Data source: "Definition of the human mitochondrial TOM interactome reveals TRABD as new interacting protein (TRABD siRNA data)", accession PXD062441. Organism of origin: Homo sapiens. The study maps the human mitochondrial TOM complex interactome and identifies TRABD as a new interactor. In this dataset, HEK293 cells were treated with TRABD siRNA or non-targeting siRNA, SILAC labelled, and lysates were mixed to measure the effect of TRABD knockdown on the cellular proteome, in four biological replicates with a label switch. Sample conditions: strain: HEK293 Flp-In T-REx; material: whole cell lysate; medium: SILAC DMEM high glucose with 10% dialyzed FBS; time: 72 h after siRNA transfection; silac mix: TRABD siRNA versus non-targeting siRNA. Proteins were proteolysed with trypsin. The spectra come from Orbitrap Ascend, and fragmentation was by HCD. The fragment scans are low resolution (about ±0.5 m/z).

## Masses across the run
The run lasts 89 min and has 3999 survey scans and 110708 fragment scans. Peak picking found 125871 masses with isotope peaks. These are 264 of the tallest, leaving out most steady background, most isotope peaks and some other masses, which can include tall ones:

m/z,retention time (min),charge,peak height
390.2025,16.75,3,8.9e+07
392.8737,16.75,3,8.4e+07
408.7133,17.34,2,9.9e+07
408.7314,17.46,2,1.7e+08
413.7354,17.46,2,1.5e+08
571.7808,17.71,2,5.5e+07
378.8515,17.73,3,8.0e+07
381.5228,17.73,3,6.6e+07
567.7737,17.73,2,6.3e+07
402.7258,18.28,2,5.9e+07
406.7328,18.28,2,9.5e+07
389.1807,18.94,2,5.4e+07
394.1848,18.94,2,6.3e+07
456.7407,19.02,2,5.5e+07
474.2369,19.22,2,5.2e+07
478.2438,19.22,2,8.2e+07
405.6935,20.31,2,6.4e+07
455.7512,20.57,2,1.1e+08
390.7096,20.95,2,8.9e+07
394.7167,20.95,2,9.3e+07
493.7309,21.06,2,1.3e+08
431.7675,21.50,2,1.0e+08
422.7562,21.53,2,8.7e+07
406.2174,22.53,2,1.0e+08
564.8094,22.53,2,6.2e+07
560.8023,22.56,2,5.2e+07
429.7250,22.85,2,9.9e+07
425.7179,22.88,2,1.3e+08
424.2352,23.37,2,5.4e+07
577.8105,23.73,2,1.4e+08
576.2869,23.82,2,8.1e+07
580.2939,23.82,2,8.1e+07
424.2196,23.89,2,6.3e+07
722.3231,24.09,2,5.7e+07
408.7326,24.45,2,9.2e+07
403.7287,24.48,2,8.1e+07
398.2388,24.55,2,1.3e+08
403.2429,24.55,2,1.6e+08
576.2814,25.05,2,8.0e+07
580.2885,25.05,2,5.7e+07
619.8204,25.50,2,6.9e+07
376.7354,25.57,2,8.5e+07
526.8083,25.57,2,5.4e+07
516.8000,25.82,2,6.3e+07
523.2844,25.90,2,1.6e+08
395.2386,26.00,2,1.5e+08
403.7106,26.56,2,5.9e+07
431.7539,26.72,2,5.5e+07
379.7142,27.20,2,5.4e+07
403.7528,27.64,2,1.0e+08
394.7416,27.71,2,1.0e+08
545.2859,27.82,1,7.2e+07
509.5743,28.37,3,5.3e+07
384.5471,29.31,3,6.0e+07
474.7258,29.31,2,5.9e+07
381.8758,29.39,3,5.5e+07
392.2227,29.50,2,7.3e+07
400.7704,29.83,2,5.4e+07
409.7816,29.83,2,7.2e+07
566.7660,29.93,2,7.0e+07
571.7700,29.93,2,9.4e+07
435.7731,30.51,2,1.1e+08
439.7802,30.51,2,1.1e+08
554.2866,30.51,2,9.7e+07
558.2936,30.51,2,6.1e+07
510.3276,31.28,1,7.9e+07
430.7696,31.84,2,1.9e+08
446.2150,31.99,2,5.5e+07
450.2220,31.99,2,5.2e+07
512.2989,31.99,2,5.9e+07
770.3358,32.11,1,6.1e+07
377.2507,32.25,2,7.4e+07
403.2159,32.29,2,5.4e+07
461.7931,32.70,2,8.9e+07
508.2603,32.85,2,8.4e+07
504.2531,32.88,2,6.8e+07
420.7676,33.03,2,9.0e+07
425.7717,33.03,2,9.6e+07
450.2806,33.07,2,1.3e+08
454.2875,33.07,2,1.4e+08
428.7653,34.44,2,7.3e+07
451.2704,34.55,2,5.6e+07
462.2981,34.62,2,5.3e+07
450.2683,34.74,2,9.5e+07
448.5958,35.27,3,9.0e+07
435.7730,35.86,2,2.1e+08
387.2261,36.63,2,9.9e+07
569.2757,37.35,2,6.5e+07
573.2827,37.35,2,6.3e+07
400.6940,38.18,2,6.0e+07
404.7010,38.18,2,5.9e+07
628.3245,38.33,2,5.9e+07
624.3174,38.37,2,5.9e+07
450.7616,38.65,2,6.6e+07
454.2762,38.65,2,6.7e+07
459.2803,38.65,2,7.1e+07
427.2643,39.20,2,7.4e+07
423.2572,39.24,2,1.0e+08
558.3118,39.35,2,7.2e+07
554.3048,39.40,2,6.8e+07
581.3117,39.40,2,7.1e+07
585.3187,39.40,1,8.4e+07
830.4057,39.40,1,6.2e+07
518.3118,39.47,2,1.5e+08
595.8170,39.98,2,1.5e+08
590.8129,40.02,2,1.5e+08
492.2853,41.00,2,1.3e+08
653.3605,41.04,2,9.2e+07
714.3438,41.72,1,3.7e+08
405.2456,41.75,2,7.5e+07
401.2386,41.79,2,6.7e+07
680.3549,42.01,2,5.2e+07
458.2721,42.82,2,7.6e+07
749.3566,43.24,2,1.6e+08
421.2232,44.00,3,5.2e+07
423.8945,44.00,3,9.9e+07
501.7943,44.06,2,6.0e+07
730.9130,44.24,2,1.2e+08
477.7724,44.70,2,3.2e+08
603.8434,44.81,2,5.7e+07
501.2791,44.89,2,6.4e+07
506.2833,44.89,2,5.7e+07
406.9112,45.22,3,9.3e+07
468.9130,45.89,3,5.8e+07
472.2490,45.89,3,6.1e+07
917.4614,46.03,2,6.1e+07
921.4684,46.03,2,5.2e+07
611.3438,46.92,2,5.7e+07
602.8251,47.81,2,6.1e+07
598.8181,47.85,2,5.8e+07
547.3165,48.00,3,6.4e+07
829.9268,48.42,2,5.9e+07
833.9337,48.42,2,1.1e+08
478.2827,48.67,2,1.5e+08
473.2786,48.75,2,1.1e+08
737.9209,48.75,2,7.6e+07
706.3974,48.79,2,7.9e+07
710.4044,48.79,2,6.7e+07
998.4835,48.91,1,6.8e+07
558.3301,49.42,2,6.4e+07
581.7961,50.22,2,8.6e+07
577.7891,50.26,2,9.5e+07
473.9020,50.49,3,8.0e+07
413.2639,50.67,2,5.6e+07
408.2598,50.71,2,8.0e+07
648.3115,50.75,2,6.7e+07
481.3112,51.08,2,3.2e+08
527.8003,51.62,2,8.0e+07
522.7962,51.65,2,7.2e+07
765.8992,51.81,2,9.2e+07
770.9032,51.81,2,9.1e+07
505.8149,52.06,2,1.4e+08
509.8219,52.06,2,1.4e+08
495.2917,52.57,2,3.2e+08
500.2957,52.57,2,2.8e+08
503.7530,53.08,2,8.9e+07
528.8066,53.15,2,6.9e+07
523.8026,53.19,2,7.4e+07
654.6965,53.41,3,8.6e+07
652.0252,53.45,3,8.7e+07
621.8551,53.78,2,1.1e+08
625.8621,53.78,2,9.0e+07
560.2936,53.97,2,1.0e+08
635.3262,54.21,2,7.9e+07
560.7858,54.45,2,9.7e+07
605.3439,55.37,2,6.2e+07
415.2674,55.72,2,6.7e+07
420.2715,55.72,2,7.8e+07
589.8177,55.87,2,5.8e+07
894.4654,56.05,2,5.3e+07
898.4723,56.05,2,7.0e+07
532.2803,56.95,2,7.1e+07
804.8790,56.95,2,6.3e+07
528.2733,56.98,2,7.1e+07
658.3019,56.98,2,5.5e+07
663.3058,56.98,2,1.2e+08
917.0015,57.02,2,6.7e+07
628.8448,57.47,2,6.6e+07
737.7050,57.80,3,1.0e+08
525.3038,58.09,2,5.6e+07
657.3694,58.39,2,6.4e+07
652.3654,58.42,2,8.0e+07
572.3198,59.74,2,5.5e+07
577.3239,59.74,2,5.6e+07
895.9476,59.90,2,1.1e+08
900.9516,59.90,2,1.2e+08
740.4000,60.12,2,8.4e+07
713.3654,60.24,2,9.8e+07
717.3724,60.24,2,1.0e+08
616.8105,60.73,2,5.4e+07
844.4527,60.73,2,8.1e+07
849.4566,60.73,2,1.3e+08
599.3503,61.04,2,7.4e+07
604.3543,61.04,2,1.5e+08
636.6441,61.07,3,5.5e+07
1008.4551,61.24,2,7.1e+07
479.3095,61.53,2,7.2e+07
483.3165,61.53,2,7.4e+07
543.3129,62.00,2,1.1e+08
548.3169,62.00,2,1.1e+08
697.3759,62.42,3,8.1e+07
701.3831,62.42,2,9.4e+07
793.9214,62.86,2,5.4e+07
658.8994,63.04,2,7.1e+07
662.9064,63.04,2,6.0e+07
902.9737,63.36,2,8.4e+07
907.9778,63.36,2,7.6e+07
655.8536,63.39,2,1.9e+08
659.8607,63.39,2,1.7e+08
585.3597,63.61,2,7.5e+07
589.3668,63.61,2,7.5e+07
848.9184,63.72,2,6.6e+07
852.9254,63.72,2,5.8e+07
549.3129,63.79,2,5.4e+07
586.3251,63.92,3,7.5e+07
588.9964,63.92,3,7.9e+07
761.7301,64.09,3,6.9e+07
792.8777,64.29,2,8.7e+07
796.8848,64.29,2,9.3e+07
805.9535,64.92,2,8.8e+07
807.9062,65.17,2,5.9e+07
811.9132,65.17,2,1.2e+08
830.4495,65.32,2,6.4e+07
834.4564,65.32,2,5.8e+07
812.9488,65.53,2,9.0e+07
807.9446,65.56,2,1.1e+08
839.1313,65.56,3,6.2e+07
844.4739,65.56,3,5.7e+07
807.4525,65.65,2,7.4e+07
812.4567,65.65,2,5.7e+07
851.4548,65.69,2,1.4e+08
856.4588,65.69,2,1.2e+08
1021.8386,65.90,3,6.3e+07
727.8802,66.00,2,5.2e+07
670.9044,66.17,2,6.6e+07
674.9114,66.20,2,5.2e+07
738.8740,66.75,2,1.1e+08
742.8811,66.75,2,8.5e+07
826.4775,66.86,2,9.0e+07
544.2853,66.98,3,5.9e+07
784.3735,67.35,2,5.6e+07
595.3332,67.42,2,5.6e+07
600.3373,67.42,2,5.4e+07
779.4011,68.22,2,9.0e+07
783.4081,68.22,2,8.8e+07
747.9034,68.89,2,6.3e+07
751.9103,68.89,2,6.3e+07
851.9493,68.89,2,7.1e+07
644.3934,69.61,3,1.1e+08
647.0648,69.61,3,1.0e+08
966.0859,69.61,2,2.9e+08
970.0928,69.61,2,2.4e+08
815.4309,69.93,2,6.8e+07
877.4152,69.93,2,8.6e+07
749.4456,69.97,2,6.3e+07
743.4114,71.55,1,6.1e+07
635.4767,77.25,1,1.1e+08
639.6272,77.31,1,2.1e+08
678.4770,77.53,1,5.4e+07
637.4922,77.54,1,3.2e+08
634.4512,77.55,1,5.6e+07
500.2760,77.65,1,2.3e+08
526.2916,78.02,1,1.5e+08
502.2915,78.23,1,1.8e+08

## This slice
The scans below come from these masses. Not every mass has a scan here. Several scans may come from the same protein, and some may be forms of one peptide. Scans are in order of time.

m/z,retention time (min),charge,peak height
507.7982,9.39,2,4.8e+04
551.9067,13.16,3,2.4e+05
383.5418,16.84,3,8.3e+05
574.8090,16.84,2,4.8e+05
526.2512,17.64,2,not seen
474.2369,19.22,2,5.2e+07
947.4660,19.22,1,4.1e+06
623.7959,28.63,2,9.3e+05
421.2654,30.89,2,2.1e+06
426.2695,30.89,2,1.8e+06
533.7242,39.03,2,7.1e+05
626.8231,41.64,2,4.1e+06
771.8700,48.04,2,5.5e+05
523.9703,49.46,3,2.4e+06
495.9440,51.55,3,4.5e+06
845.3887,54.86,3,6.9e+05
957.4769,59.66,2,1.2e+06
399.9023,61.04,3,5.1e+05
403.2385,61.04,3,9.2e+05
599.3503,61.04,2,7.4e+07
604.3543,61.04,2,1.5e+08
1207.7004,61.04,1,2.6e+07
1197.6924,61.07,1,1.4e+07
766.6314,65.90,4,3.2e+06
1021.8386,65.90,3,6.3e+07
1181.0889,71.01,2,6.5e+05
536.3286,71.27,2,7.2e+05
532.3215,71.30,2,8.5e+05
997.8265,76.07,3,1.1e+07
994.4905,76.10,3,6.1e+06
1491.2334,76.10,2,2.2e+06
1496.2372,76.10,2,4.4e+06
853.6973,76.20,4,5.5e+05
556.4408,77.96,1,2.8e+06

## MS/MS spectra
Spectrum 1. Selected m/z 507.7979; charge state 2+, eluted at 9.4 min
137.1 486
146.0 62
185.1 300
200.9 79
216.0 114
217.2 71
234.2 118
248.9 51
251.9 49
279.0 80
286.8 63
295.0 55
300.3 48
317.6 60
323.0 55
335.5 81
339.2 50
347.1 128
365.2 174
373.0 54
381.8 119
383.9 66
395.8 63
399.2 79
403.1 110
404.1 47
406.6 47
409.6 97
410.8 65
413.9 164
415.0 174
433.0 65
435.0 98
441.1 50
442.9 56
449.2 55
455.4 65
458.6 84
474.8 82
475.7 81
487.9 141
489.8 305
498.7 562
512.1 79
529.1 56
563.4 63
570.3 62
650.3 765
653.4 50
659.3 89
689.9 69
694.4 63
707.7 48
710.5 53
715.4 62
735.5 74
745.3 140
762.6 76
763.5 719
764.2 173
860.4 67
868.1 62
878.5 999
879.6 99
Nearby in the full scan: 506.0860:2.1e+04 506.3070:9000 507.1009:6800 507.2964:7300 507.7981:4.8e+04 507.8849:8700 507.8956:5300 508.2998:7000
What it could be: {"K(+8)DISQNK(+8)R(+10)": "secure"}
Assigned peaks: {"y1": 185.1, "b2-H2O": 234.2, "b3-H2O": 347.1, "b3": 365.2, "precursor-H2O 2+": 498.7, "y5": 650.3, "b6": 694.4, "y6-H2O": 745.3, "y6": 763.5, "y7-H2O": 860.4, "y7": 878.5, "y7 isotope": 879.6}

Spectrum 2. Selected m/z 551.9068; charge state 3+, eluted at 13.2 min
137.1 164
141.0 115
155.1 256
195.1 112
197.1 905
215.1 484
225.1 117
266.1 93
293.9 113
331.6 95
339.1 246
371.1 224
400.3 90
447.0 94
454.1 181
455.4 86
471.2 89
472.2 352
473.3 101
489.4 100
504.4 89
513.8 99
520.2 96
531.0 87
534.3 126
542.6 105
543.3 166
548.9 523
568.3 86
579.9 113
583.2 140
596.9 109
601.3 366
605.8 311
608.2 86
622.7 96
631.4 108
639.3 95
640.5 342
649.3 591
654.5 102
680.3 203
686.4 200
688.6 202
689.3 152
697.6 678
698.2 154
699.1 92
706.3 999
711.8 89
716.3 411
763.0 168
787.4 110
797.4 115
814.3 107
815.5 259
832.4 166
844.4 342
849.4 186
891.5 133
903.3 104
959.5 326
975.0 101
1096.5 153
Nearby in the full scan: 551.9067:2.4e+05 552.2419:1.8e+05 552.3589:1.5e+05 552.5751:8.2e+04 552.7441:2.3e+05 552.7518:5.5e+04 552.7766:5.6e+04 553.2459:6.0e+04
What it could be: {"ELNSNHDGADETSEK(+8)": "secure"}
Assigned peaks: {"y1": 155.1, "a2": 215.1, "b2-H2O": 225.1, "y2-H2O": 266.1, "y3": 371.1, "y9-H2O 2+ or y13 3+": 471.2, "y4": 472.2, "y4 isotope": 473.3, "y10 2+": 548.9, "y11-H2O 2+": 596.9, "y5": 601.3, "y11 2+": 605.8, "y12 2+": 649.3, "y13 2+": 706.3, "y6": 716.3, "y14 2+": 763.0, "y7": 787.4, "y8": 844.4, "y9": 959.5, "y10": 1096.5}

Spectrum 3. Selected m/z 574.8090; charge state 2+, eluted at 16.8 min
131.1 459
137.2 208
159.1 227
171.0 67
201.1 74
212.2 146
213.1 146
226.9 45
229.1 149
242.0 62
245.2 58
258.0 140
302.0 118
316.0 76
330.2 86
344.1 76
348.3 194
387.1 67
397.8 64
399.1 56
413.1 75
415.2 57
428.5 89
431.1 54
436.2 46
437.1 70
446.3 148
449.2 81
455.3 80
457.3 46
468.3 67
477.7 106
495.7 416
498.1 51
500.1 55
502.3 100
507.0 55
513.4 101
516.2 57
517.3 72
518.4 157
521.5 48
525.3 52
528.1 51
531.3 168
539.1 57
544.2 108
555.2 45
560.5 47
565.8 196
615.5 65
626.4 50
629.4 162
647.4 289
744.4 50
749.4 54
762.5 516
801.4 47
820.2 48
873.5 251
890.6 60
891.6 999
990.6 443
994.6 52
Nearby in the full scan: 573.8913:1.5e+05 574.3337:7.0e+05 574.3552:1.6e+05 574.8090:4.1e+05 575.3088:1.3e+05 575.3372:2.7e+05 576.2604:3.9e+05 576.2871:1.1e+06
What it could be: {"SAVEDEGLK(+8)GK(+8)": "secure"}
Assigned peaks: {"a2": 131.1, "y1-H2O": 137.2, "b2": 159.1, "y2": 212.2, "y3": 348.3, "b4": 387.1, "y8 2+": 446.3, "y9 2+": 495.7, "b5": 502.3, "y5": 518.4, "y10 2+": 531.3, "precursor-H2O 2+": 565.8, "y6-H2O": 629.4, "y6": 647.4, "y7-H2O": 744.4, "y7": 762.5, "b8": 801.4, "y8-H2O": 873.5, "y8": 891.6, "y9": 990.6, "b10": 994.6}

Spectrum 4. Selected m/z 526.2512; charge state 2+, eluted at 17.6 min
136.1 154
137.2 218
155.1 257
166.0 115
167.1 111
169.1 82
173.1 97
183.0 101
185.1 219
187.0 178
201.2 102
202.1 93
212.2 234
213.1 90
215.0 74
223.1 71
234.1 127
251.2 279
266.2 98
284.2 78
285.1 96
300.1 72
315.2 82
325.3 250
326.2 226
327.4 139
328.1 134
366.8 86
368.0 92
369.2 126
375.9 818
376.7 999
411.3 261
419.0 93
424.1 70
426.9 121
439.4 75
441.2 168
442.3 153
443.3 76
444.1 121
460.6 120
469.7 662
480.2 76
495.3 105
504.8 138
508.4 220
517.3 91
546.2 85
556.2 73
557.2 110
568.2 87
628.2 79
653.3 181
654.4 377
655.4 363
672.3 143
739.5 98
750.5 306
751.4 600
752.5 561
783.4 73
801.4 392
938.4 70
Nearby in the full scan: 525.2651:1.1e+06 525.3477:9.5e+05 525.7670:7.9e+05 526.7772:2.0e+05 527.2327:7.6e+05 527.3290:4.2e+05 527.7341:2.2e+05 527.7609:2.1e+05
What it could be: {"LHEDLC(cam)EK(+8)": "secure"}
Assigned peaks: {"y1-H2O": 137.2, "y1": 155.1, "a2": 223.1, "b2": 251.2, "y2-H2O": 266.2, "y2": 284.2, "y3": 444.1, "y7 2+": 469.7, "b4": 495.3, "precursor-H2O 2+": 517.3, "y4": 557.2, "y5": 672.3, "y6-H2O": 783.4, "y6": 801.4, "y7": 938.4}

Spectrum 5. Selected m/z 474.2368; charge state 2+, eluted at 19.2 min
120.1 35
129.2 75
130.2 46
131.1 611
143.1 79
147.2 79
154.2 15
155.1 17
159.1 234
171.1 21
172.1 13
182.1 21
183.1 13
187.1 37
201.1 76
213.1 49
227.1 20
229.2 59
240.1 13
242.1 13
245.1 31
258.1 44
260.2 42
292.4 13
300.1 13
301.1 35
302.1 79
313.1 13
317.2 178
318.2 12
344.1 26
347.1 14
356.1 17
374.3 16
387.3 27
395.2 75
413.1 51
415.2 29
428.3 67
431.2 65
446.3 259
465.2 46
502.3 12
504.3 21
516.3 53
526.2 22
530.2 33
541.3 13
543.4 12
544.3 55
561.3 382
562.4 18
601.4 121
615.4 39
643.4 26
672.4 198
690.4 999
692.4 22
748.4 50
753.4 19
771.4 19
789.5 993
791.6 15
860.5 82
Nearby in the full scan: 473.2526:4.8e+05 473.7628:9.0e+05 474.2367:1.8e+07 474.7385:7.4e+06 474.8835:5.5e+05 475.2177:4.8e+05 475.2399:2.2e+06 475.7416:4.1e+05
Relative to scan 3, the neutral mass is about 201.14 Da lighter. Recurring here: scan 3's b2, b4 and b5. Shifted by that mass: that scan's y3 to 147.2 (y1 here), y5 to 317.2 (y3 here), y6 to 446.3 (y4 here), y7 to 561.3 (y5 here), y8 to 690.4 (y6 here).
What it could be: {"SAVEDEGLK": "secure"}
Assigned peaks: {"y1-H2O": 129.2, "a2": 131.1, "y1": 147.2, "b2": 159.1, "b3": 258.1, "y2": 260.2, "y3": 317.2, "b4": 387.3, "y7 2+": 395.2, "y4-H2O": 428.3, "y4": 446.3, "b5": 502.3, "y5-NH3": 544.3, "y5": 561.3, "y5 isotope": 562.4, "y6-H2O": 672.4, "y6": 690.4, "y7": 789.5, "y8": 860.5}

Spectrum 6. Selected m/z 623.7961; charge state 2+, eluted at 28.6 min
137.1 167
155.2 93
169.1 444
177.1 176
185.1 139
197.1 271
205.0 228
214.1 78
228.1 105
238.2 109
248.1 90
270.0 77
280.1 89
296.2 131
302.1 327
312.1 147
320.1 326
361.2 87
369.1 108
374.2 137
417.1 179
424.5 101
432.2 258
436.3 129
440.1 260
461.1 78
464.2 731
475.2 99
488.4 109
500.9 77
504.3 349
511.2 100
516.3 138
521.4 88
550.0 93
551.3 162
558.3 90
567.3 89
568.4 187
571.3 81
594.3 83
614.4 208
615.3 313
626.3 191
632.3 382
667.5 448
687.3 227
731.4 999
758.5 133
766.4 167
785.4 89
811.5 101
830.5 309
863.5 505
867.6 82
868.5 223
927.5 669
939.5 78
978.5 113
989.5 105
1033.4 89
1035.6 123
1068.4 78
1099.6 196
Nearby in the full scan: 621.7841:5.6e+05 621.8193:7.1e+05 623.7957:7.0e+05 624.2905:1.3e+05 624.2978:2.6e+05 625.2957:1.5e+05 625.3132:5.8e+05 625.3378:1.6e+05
What it could be: {"FGDPVVQSDM(ox)K(+8)": "secure"}
Assigned peaks: {"y1-H2O": 137.1, "y1": 155.2, "a2": 177.1, "b2": 205.0, "y2 or b3-H2O": 302.1, "b3": 320.1, "y3 or b4": 417.1, "y8 2+": 464.2, "y4": 504.3, "b5": 516.3, "y5": 632.3, "y6": 731.4, "y7": 830.5, "y8": 927.5, "y10": 1099.6}

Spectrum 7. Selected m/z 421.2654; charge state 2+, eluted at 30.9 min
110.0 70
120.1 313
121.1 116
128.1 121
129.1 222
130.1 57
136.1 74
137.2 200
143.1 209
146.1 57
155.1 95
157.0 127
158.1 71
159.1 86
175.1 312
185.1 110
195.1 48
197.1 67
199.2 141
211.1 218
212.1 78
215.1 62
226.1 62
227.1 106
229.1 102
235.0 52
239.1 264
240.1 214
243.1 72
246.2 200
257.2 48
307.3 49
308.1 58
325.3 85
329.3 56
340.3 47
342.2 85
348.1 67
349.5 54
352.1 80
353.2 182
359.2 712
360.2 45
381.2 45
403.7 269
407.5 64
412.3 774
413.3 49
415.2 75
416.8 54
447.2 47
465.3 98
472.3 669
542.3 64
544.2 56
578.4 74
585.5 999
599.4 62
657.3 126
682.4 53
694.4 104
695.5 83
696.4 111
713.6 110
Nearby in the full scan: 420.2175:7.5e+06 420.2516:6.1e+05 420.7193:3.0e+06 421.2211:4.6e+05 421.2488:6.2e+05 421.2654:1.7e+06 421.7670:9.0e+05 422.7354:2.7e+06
What it could be: {"QQLILAR": "secure"}
Assigned peaks: {"y1-H2O": 157.0, "y1": 175.1, "a2 or y2-NH3": 229.1, "b2-H2O": 239.1, "y2": 246.2, "b2": 257.2, "a3 or y3-NH3": 342.2, "b3-H2O": 352.1, "b3-NH3": 353.2, "y3": 359.2, "y3 isotope": 360.2, "precursor-H2O 2+": 412.3, "b4-H2O": 465.3, "y4": 472.3, "b5-H2O": 578.4, "y5": 585.5, "y6-NH3": 696.4, "y6": 713.6}

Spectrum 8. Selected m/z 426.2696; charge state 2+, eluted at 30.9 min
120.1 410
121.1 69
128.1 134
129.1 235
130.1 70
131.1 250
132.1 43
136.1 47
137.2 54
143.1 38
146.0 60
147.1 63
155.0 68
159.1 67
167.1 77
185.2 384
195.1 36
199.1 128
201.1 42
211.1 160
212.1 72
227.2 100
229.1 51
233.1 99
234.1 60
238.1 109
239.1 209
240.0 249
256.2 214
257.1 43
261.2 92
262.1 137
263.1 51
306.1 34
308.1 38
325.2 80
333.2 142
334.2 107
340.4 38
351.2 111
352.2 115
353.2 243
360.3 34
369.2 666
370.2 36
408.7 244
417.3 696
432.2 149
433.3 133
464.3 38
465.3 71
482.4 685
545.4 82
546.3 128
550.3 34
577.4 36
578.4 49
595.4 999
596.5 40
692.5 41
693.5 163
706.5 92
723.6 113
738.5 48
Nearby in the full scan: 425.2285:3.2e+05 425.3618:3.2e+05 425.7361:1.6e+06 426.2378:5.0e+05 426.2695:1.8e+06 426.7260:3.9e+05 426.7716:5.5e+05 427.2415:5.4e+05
Compared with scan 7, this peptide measures about 10.01 Da heavier. The peaks in common include that scan's b2. Moved by the same mass: that scan's y1 to 185.2, y2 to 256.2, y3 to 369.2, y4 to 482.4, y5 to 595.4.
What it could be: {"QQLILAR(+10)": "secure"}
Assigned peaks: {"y1-H2O": 167.1, "y1": 185.2, "a2": 229.1, "b2-H2O or y2-NH3": 239.1, "b2-NH3": 240.0, "y2": 256.2, "b2": 257.1, "y3-H2O": 351.2, "b3-H2O or y3-NH3": 352.2, "b3-NH3": 353.2, "y3": 369.2, "b3": 370.2, "precursor-H2O 2+": 417.3, "y4-H2O": 464.3, "y4": 482.4, "y5-H2O": 577.4, "y5": 595.4, "y6-NH3": 706.5, "y6": 723.6}

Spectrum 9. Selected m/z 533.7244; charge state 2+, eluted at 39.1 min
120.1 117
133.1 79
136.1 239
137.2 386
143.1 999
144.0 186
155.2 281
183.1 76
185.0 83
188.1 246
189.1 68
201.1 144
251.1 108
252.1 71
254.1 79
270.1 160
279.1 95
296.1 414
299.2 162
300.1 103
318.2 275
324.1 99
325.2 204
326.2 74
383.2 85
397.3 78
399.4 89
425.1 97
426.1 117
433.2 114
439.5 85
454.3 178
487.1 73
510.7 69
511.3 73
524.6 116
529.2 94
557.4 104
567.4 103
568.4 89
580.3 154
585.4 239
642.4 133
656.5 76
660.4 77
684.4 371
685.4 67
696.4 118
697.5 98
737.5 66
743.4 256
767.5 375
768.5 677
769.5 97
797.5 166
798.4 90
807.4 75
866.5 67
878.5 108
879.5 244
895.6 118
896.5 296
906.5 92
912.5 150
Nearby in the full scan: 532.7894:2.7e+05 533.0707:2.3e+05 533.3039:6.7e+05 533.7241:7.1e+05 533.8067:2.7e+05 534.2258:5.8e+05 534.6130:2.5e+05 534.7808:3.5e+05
What it could be: {"C(cam)YYFDYK(+8)": "secure"}
Assigned peaks: {"Imm-F": 120.1, "a1": 133.1, "Imm-Y": 136.1, "y1-H2O": 137.2, "y1": 155.2, "a2": 296.1, "y2": 318.2, "b2": 324.1, "y3": 433.2, "b3": 487.1, "y4": 580.3, "y5": 743.4, "y6": 906.5}

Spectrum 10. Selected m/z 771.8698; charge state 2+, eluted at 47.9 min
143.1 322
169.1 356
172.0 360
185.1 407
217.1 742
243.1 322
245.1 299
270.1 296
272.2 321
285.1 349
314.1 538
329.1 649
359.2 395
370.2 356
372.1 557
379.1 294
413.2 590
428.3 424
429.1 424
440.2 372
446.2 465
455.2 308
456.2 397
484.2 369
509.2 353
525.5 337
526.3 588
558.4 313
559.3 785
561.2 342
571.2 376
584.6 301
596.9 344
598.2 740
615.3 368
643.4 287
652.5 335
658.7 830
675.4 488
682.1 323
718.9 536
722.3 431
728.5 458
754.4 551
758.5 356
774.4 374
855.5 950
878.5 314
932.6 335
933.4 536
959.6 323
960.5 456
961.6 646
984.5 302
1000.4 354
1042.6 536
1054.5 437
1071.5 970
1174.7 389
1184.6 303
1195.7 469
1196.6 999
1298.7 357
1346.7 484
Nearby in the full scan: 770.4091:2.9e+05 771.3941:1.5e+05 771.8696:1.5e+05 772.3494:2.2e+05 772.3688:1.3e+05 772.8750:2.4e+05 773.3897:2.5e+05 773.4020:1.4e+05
What it could be: {"MINLSEPDTIDER(+10)": "secure"}
Assigned peaks: {"y1": 185.1, "a2": 217.1, "b2": 245.1, "y2": 314.1, "b3": 359.2, "y7 2+": 428.3, "y3": 429.1, "b4-NH3": 455.2, "b5": 559.3, "y5": 643.4, "y6": 758.5, "y7": 855.5, "y8": 984.5, "y9": 1071.5, "y10": 1184.6, "y11": 1298.7}

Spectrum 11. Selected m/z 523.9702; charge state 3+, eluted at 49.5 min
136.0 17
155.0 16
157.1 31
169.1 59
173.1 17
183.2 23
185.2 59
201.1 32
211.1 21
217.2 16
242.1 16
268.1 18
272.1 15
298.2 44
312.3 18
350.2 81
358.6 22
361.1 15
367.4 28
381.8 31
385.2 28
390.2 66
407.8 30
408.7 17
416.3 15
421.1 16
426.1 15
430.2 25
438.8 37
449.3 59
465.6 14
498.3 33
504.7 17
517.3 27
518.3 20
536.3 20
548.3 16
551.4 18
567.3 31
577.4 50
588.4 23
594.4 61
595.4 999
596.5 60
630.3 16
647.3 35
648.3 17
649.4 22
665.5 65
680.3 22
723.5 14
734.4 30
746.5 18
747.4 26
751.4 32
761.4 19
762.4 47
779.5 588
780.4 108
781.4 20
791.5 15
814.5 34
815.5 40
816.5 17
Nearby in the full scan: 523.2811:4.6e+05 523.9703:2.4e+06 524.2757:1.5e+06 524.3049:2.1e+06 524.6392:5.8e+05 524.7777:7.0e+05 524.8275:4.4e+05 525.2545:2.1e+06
What it could be: {"VLHVSENPVPLTVR(+10)": "secure"}
Assigned peaks: {"y5 2+": 298.2, "b3": 350.2, "y3-H2O": 367.4, "y3": 385.2, "b7 2+": 390.2, "b8 2+": 438.8, "b4": 449.3, "y4": 498.3, "b5": 536.3, "y5-H2O": 577.4, "y5": 595.4, "y5 isotope": 596.5, "b6": 665.5, "b7-NH3": 762.4, "b7": 779.5, "b7 isotope": 780.4}

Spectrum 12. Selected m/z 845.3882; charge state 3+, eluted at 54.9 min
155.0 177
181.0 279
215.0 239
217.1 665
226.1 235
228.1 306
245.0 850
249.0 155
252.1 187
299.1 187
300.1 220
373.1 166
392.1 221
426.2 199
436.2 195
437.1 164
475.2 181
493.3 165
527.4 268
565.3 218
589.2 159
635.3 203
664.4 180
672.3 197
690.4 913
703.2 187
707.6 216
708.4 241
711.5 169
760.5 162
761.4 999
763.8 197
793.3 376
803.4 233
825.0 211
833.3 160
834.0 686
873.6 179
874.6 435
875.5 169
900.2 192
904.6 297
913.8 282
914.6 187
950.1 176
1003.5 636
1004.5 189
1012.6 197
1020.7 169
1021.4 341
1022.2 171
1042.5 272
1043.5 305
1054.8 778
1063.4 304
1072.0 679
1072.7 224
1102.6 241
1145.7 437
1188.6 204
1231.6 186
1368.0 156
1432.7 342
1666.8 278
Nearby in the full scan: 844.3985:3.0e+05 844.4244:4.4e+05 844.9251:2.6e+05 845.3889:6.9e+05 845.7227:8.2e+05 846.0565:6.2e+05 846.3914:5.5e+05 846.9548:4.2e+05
What it could be: {"DEFTNTC(cam)PSDK(+8)EVEIAYSDVAK(+8)": "secure"}
Assigned peaks: {"y1": 155.0, "a2": 217.1, "y2": 226.1, "b2": 245.0, "b3": 392.1, "b4-H2O": 475.2, "b4": 493.3, "y5": 527.4, "b5-H2O": 589.2, "y6": 690.4, "b6": 708.4, "y7": 761.4, "y15-H2O 2+": 825.0, "y15 2+": 834.0, "y8": 874.6, "y8 isotope": 875.5, "y9": 1003.5, "y18-H2O 2+": 1012.6, "y18 2+": 1021.4, "y19 2+": 1072.0, "y10": 1102.6, "y20 2+": 1145.7, "y11": 1231.6, "b12": 1432.7, "y15": 1666.8}

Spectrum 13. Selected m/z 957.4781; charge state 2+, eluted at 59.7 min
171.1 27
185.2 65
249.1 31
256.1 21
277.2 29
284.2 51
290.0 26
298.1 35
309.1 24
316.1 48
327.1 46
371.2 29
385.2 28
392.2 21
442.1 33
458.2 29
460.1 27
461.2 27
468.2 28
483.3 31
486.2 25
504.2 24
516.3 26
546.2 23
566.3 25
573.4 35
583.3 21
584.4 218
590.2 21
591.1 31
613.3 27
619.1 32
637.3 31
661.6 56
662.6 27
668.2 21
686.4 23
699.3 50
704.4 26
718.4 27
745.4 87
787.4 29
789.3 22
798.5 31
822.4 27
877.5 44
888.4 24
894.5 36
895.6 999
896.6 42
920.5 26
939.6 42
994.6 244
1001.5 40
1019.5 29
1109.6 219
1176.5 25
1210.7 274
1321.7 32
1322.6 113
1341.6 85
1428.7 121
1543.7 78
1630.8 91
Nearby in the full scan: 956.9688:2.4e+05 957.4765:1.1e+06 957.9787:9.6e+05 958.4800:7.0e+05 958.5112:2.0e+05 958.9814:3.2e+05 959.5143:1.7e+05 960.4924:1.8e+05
What it could be: {"GLLSDSMTDVPVDTGVAAR(+10)": "secure"}
Assigned peaks: {"b2": 171.1, "y1": 185.2, "y2": 256.1, "b3": 284.2, "y3-H2O": 309.1, "y3": 327.1, "b4": 371.2, "a5": 458.2, "b5-H2O": 468.2, "y5": 483.3, "b5": 486.2, "y6-H2O": 566.3, "b6": 573.4, "y6": 584.4, "b7-H2O": 686.4, "y7": 699.3, "b7": 704.4, "b8-H2O": 787.4, "y8": 798.5, "y9-H2O": 877.5, "y9": 895.6, "y9 isotope": 896.6, "b9": 920.5, "y10": 994.6, "b10-H2O": 1001.5, "b10": 1019.5, "y11": 1109.6, "y12": 1210.7, "y13": 1341.6, "y14": 1428.7, "y15": 1543.7, "y16": 1630.8}

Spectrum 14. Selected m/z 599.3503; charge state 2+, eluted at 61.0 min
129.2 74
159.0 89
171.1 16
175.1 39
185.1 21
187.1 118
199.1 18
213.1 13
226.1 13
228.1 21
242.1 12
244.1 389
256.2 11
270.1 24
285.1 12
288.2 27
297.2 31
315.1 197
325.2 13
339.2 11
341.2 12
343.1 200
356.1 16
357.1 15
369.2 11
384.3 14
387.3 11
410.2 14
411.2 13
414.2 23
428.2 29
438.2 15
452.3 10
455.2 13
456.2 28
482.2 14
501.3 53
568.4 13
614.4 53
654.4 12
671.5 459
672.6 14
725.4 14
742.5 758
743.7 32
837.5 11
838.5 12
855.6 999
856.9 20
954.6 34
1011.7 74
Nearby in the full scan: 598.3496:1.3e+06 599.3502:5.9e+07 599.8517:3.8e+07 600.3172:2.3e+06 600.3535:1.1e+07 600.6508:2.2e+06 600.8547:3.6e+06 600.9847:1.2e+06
What it could be: {"DAGVIAGLNVLR": "secure"}
Assigned peaks: {"a2": 159.0, "y1": 175.1, "b2": 187.1, "b3": 244.1, "y2-H2O": 270.1, "y2": 288.2, "a4": 315.1, "b4": 343.1, "a5": 428.2, "b5": 456.2, "y4": 501.3, "y5": 614.4, "y6": 671.5, "y6 isotope": 672.6, "y7": 742.5, "y7 isotope": 743.7, "y8": 855.6, "y9": 954.6, "y10": 1011.7}

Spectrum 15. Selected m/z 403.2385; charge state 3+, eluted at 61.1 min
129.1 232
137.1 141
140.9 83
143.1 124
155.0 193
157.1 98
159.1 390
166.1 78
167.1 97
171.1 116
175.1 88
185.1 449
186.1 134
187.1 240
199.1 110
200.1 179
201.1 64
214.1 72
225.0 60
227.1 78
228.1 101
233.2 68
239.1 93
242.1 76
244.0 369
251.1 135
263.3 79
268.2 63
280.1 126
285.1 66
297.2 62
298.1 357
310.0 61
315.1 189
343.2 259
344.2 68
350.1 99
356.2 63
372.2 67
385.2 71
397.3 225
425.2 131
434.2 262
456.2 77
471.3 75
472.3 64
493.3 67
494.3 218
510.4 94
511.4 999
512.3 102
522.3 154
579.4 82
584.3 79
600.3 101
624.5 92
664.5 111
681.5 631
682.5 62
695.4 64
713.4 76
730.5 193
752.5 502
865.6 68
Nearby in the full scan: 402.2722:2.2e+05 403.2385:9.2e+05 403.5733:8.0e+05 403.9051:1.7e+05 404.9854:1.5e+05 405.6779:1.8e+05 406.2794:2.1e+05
Against scan 14, the neutral mass is about 10.01 Da heavier. Shared peaks include that scan's b2, b3, b4 and b5. Shifted by that mass: scan 14's y1 to 185.1, y2 to 298.1, y4 to 511.4, y5 to 624.5, y6 to 681.5.
What it could be: {"DAGVIAGLNVLR(+10)": "secure"}
Assigned peaks: {"a2": 159.1, "y1-H2O": 167.1, "y1": 185.1, "b2": 187.1, "b3": 244.0, "y2": 298.1, "b4": 343.2, "y3": 397.3, "b5": 456.2, "y4-H2O": 493.3, "y4-NH3": 494.3, "y4": 511.4, "b7": 584.3, "y5": 624.5, "y6": 681.5, "y6 isotope": 682.5, "y7": 752.5, "y8": 865.6}

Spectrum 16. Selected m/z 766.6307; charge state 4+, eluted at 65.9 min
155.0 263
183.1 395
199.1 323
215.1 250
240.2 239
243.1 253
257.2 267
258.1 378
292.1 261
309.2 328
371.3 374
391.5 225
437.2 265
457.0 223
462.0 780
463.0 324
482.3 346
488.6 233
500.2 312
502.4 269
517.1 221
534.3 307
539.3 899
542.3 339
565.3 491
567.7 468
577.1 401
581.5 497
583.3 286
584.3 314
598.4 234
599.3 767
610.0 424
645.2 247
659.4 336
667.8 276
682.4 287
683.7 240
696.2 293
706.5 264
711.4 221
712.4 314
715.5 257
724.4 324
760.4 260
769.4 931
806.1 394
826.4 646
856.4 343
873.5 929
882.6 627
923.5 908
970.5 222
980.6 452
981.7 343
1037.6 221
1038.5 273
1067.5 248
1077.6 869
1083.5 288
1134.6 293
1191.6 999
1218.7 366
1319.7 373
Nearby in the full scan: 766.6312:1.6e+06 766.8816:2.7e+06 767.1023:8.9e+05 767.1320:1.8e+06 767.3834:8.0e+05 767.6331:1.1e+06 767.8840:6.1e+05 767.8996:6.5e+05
What it could be: {"ELEQVC(cam)NPIISGLYQGAGGPGPGGFGAQGPK(+8)": "secure"}
Assigned peaks: {"y1": 155.0, "a2": 215.1, "b2": 243.1, "y3-NH3": 292.1, "y3": 309.2, "y4 or b7 2+": 437.2, "b4-H2O": 482.3, "b4": 500.2, "y12 2+": 539.3, "y6": 565.3, "b5": 599.3, "y7": 712.4, "y17 2+": 724.4, "y8": 769.4, "y18 2+": 806.1, "y9": 826.4, "y10": 923.5, "b8": 970.5, "y11": 980.6, "y11 isotope": 981.7, "y12": 1077.6, "b9": 1083.5, "y13": 1134.6, "y14": 1191.6, "y16": 1319.7}

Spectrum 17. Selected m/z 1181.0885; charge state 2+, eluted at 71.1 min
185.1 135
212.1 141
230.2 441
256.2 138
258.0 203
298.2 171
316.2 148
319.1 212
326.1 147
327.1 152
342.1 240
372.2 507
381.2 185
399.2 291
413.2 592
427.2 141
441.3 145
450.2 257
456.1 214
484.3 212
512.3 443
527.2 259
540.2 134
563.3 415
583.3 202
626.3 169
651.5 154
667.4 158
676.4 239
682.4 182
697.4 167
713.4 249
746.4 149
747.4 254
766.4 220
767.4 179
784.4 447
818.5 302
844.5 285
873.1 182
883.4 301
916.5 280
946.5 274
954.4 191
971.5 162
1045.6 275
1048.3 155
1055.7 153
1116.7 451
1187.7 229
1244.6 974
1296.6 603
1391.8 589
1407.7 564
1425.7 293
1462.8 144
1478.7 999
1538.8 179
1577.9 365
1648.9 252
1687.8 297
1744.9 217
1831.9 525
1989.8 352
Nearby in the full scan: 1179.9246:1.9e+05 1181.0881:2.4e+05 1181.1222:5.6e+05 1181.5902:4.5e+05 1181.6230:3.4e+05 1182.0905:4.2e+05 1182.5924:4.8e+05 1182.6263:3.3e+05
What it could be: {"(cam)-SINPDEAVAYGAAVQAAILMGDK": "uncertain"}
Assigned peaks: {"a2": 230.2, "b2": 258.0, "y3": 319.1, "b3": 372.2, "a4": 441.3, "y4": 450.2, "y5": 563.3, "y6": 676.4, "b6": 713.4, "y7": 747.4, "b7-H2O": 766.4, "b7": 784.4, "y8": 818.5, "b8": 883.4, "y9": 946.5, "b9": 954.4, "y10": 1045.6, "y11": 1116.7, "y12": 1187.7, "y13": 1244.6, "y14": 1407.7, "y15": 1478.7, "y16": 1577.9, "y17": 1648.9, "y20": 1989.8}

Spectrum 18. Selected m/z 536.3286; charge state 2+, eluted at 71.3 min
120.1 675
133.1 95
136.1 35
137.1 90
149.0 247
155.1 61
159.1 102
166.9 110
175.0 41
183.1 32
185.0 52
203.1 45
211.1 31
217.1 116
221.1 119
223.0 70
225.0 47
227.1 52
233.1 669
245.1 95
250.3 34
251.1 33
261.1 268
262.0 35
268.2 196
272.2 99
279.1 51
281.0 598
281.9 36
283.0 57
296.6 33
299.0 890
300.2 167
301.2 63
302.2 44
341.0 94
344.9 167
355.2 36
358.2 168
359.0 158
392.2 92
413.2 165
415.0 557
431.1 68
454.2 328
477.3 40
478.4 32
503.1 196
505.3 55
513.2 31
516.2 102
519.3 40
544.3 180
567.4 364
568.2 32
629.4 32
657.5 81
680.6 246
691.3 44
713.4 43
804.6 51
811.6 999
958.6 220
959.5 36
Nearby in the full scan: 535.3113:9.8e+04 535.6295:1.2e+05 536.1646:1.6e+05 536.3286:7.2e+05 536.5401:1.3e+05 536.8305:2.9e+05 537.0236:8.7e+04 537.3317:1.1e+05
What it could be: {"LFMILWLK(+8)": "secure"}
Assigned peaks: {"Imm-F": 120.1, "y1-H2O": 137.1, "y1": 155.1, "Imm-W": 159.1, "a2": 233.1, "b2": 261.1, "y2": 268.2, "y5 2+": 341.0, "b3": 392.2, "y3": 454.2, "a4": 477.3, "b4": 505.3, "y4": 567.4, "y4 isotope": 568.2, "y5": 680.6, "b6": 804.6, "y6": 811.6, "y7": 958.6, "y7 isotope": 959.5}

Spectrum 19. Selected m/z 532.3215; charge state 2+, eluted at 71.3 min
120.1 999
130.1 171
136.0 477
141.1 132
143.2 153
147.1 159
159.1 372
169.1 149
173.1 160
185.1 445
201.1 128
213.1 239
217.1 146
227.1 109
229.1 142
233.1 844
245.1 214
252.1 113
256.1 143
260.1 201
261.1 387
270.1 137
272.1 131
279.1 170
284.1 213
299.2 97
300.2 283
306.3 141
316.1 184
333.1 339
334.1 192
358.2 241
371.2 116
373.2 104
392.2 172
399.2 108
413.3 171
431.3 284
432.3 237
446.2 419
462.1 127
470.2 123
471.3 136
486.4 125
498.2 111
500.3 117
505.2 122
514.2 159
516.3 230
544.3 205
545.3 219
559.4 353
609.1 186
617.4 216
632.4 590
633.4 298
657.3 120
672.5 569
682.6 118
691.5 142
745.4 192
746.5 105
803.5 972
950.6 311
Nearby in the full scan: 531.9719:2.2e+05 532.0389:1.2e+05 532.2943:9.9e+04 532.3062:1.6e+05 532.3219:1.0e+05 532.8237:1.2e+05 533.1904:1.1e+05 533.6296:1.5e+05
Compared with scan 18, this peptide measures about 8.01 Da lighter. Shared peaks include scan 18's b2 and b3. Moved by the same mass: that scan's y1 to 147.1, y2 to 260.1, y3 to 446.2, y4 to 559.4, y5 to 672.5.
What it could be: {"LFMILWLK": "secure"}
Assigned peaks: {"Imm-F": 120.1, "y1": 147.1, "Imm-W": 159.1, "a2": 233.1, "y2": 260.1, "b2": 261.1, "b3": 392.2, "y3": 446.2, "y4": 559.4, "y5": 672.5, "y6": 803.5, "y7": 950.6}

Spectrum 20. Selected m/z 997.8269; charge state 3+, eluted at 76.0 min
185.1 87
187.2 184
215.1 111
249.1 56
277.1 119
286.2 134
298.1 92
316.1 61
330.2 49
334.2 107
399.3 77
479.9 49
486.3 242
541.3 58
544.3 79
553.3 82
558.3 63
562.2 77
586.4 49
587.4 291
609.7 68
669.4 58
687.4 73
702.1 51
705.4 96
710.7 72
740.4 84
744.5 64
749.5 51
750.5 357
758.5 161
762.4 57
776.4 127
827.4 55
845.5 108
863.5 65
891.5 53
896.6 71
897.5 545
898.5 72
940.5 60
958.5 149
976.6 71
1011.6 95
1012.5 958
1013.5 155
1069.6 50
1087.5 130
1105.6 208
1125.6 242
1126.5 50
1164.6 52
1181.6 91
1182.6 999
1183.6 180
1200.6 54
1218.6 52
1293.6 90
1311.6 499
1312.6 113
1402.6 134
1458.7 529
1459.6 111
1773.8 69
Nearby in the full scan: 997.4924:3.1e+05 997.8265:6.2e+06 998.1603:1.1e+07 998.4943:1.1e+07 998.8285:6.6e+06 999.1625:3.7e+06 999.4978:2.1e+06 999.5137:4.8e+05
What it could be: {"TLSSSTQASLEIDSLFEGIDFYTSITR(+10)": "secure"}
Assigned peaks: {"y1": 185.1, "a2": 187.2, "b2": 215.1, "y2": 286.2, "y3": 399.3, "y4": 486.3, "b11 2+": 553.3, "y5": 587.4, "b7-H2O": 687.4, "b14-H2O 2+": 702.1, "b7": 705.4, "b14 2+": 710.7, "y6": 750.5, "b15-H2O 2+ or b8-H2O": 758.5, "b8": 776.4, "b9-H2O": 845.5, "b9": 863.5, "b17-H2O 2+": 896.6, "y7": 897.5, "y7 isotope": 898.5, "b10-H2O": 958.5, "b10": 976.6, "y8": 1012.5, "y8 isotope": 1013.5, "b11-H2O": 1087.5, "b11": 1105.6, "y9": 1125.6, "y9 isotope": 1126.5, "y10-H2O": 1164.6, "y10": 1182.6, "y10 isotope": 1183.6, "b12-H2O": 1200.6, "b12": 1218.6, "y11": 1311.6, "y11 isotope": 1312.6, "b14-H2O": 1402.6, "y12": 1458.7, "y12 isotope": 1459.6, "y15": 1773.8}

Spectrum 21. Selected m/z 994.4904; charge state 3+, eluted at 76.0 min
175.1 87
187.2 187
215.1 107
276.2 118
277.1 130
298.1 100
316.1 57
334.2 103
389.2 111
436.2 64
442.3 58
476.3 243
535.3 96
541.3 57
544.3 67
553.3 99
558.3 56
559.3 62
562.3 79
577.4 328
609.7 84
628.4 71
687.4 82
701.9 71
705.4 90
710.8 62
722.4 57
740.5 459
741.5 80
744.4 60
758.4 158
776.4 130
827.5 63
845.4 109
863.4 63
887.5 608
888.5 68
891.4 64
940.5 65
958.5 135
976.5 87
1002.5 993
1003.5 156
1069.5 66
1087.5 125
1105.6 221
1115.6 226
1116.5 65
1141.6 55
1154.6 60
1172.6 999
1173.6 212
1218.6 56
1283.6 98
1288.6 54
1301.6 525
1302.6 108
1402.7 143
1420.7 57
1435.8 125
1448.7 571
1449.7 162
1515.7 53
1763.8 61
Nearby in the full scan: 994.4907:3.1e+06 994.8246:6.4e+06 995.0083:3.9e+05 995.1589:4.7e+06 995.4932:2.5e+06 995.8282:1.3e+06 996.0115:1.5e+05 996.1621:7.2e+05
Against scan 20, the neutral mass is about 10.01 Da lighter. Shared peaks include that scan's b7, b8, b9, b10, b11, b11 2+, b12 and b14 2+. Moved by the same mass: scan 20's y1 to 175.1, y2 to 276.2, y5 to 577.4, y6 to 740.5, y7 to 887.5.
What it could be: {"TLSSSTQASLEIDSLFEGIDFYTSITR": "secure"}
Assigned peaks: {"y1": 175.1, "a2": 187.2, "b2": 215.1, "y2": 276.2, "y3 or b4": 389.2, "y4 or b5": 476.3, "b11 2+": 553.3, "y9 2+": 558.3, "y5": 577.4, "b7-H2O": 687.4, "b14-H2O 2+": 701.9, "b7": 705.4, "b14 2+": 710.8, "y6-H2O": 722.4, "y6": 740.5, "y6 isotope": 741.5, "b8-H2O or b15-H2O 2+": 758.4, "b8": 776.4, "b9-H2O": 845.4, "b9": 863.4, "y7": 887.5, "y7 isotope": 888.5, "b10-H2O": 958.5, "b10": 976.5, "y8": 1002.5, "b11-H2O": 1087.5, "b11": 1105.6, "y9": 1115.6, "y9 isotope": 1116.5, "y10-H2O": 1154.6, "y10": 1172.6, "y10 isotope": 1173.6, "b12": 1218.6, "y11-H2O": 1283.6, "y11": 1301.6, "y11 isotope": 1302.6, "b14-H2O": 1402.7, "b14": 1420.7, "y12": 1448.7, "y12 isotope": 1449.7, "y15": 1763.8}

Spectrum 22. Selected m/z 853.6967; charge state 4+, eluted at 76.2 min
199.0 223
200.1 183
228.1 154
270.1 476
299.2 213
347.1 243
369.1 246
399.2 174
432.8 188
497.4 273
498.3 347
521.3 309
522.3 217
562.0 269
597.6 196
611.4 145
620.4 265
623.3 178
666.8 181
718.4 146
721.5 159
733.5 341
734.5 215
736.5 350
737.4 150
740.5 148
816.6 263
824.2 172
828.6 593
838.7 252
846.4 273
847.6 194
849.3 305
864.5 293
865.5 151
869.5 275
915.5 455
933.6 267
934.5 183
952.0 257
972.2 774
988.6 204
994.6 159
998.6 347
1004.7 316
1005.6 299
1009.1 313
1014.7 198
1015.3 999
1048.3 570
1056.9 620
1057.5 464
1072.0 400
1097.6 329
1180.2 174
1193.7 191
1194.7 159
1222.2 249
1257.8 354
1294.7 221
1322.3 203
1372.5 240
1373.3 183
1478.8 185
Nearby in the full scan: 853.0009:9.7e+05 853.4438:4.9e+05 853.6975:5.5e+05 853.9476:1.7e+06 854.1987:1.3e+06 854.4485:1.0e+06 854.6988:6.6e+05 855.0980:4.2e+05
What it could be: {"TPAVEGLTEAEEEELR(+10)AELTK(+8)VEEEIVTLR(+10)": "secure"}
Assigned peaks: {"b2": 199.0, "b3": 270.1, "b4": 369.1, "y3": 399.2, "b5 or y4": 498.3, "y5": 611.4, "y6": 740.5, "precursor-H2O 4+": 849.3, "y7": 869.5, "y23 3+": 915.5, "y25 3+ or b26 3+": 972.2, "y8": 998.6, "y26 3+": 1015.3, "y27 3+": 1048.3, "y28 3+": 1072.0, "y9": 1097.6, "y20 2+": 1222.2, "y21 2+": 1257.8, "y22 2+": 1322.3}

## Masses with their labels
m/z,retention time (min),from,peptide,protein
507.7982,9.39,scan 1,K(+8)DISQNK(+8)R(+10),HSPA1A (or a close relative)
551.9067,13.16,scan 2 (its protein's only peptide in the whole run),ELNSNHDGADETSEK(+8),SET (rests on one peptide)
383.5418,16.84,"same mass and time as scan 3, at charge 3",SAVEDEGLK(+8)GK(+8),HSPA1A
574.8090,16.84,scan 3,SAVEDEGLK(+8)GK(+8),HSPA1A
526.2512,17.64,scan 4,LHEDLC(cam)EK(+8),LRRC47
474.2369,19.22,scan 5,SAVEDEGLK,HSPA1A
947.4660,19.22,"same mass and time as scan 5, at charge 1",SAVEDEGLK,HSPA1A
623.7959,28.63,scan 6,FGDPVVQSDM(ox)K(+8),HSPA1A
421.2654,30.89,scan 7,QQLILAR,PSMD8
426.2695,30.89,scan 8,QQLILAR(+10),PSMD8
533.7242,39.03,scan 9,C(cam)YYFDYK(+8),PSMD8
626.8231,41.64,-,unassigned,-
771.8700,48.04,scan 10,MINLSEPDTIDER(+10),PLS1
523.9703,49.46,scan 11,VLHVSENPVPLTVR(+10),LRRC47
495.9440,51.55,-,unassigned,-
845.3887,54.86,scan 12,DEFTNTC(cam)PSDK(+8)EVEIAYSDVAK(+8),CLIC4
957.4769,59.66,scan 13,GLLSDSMTDVPVDTGVAAR(+10),TPD52L2
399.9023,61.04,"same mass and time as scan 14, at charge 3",DAGVIAGLNVLR,HSPA1A (or a close relative)
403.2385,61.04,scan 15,DAGVIAGLNVLR(+10),HSPA1A (or a close relative)
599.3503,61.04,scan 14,DAGVIAGLNVLR,HSPA1A (or a close relative)
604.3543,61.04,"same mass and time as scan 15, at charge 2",DAGVIAGLNVLR(+10),HSPA1A (or a close relative)
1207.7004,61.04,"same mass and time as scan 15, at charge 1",DAGVIAGLNVLR(+10),HSPA1A (or a close relative)
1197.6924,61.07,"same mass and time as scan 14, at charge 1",DAGVIAGLNVLR,HSPA1A (or a close relative)
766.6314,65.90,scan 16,ELEQVC(cam)NPIISGLYQGAGGPGPGGFGAQGPK(+8),HSPA1A
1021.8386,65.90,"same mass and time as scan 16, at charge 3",ELEQVC(cam)NPIISGLYQGAGGPGPGGFGAQGPK(+8),HSPA1A
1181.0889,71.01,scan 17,(cam)-SINPDEAVAYGAAVQAAILMGDK (uncertain),"HSPA1A (or a close relative), if the peptide is right"
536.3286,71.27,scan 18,LFMILWLK(+8),CLIC4 (or a close relative)
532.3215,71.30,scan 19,LFMILWLK,CLIC4 (or a close relative)
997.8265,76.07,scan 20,TLSSSTQASLEIDSLFEGIDFYTSITR(+10),HSPA1A
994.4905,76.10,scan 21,TLSSSTQASLEIDSLFEGIDFYTSITR,HSPA1A
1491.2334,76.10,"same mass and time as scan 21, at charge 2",TLSSSTQASLEIDSLFEGIDFYTSITR,HSPA1A
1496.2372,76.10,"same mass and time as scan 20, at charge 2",TLSSSTQASLEIDSLFEGIDFYTSITR(+10),HSPA1A
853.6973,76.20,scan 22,TPAVEGLTEAEEEELR(+10)AELTK(+8)VEEEIVTLR(+10),TPD52L2
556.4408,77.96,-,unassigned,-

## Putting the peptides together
- Scans 1, 3, 5, 6, 14, 15, 16, 20 and 21: 7 peptides of Heat shock 70 kDa protein 1A (HSPA1A, P0DMV8). These scans cover residues 78-88, 160-171, 251-258, 273-299, 551-561 and 598-628 of its 641 residues. 2 of the peptides could also come from a close relative. Scan 17 may belong here too.
- Scans 4 and 11: 2 peptides of Leucine-rich repeat-containing protein 47 (LRRC47, Q8N1G4). These scans cover residues 311-324 and 362-369 of its 583 residues.
- Scans 7, 8 and 9: 2 peptides of 26S proteasome non-ATPase regulatory subunit 8 (PSMD8, P48556). These scans cover residues 139-145 and 173-179 of its 350 residues.
- Scans 12, 18 and 19: 2 peptides of Chloride intracellular channel protein 4 (CLIC4, Q9Y696). These scans cover residues 41-48 and 228-249 of its 253 residues. 1 of the peptides could also come from a close relative.
- Scans 13 and 22: 2 peptides of Tumor protein D54 (TPD52L2, O43399). These scans cover residues 16-64 of its 206 residues.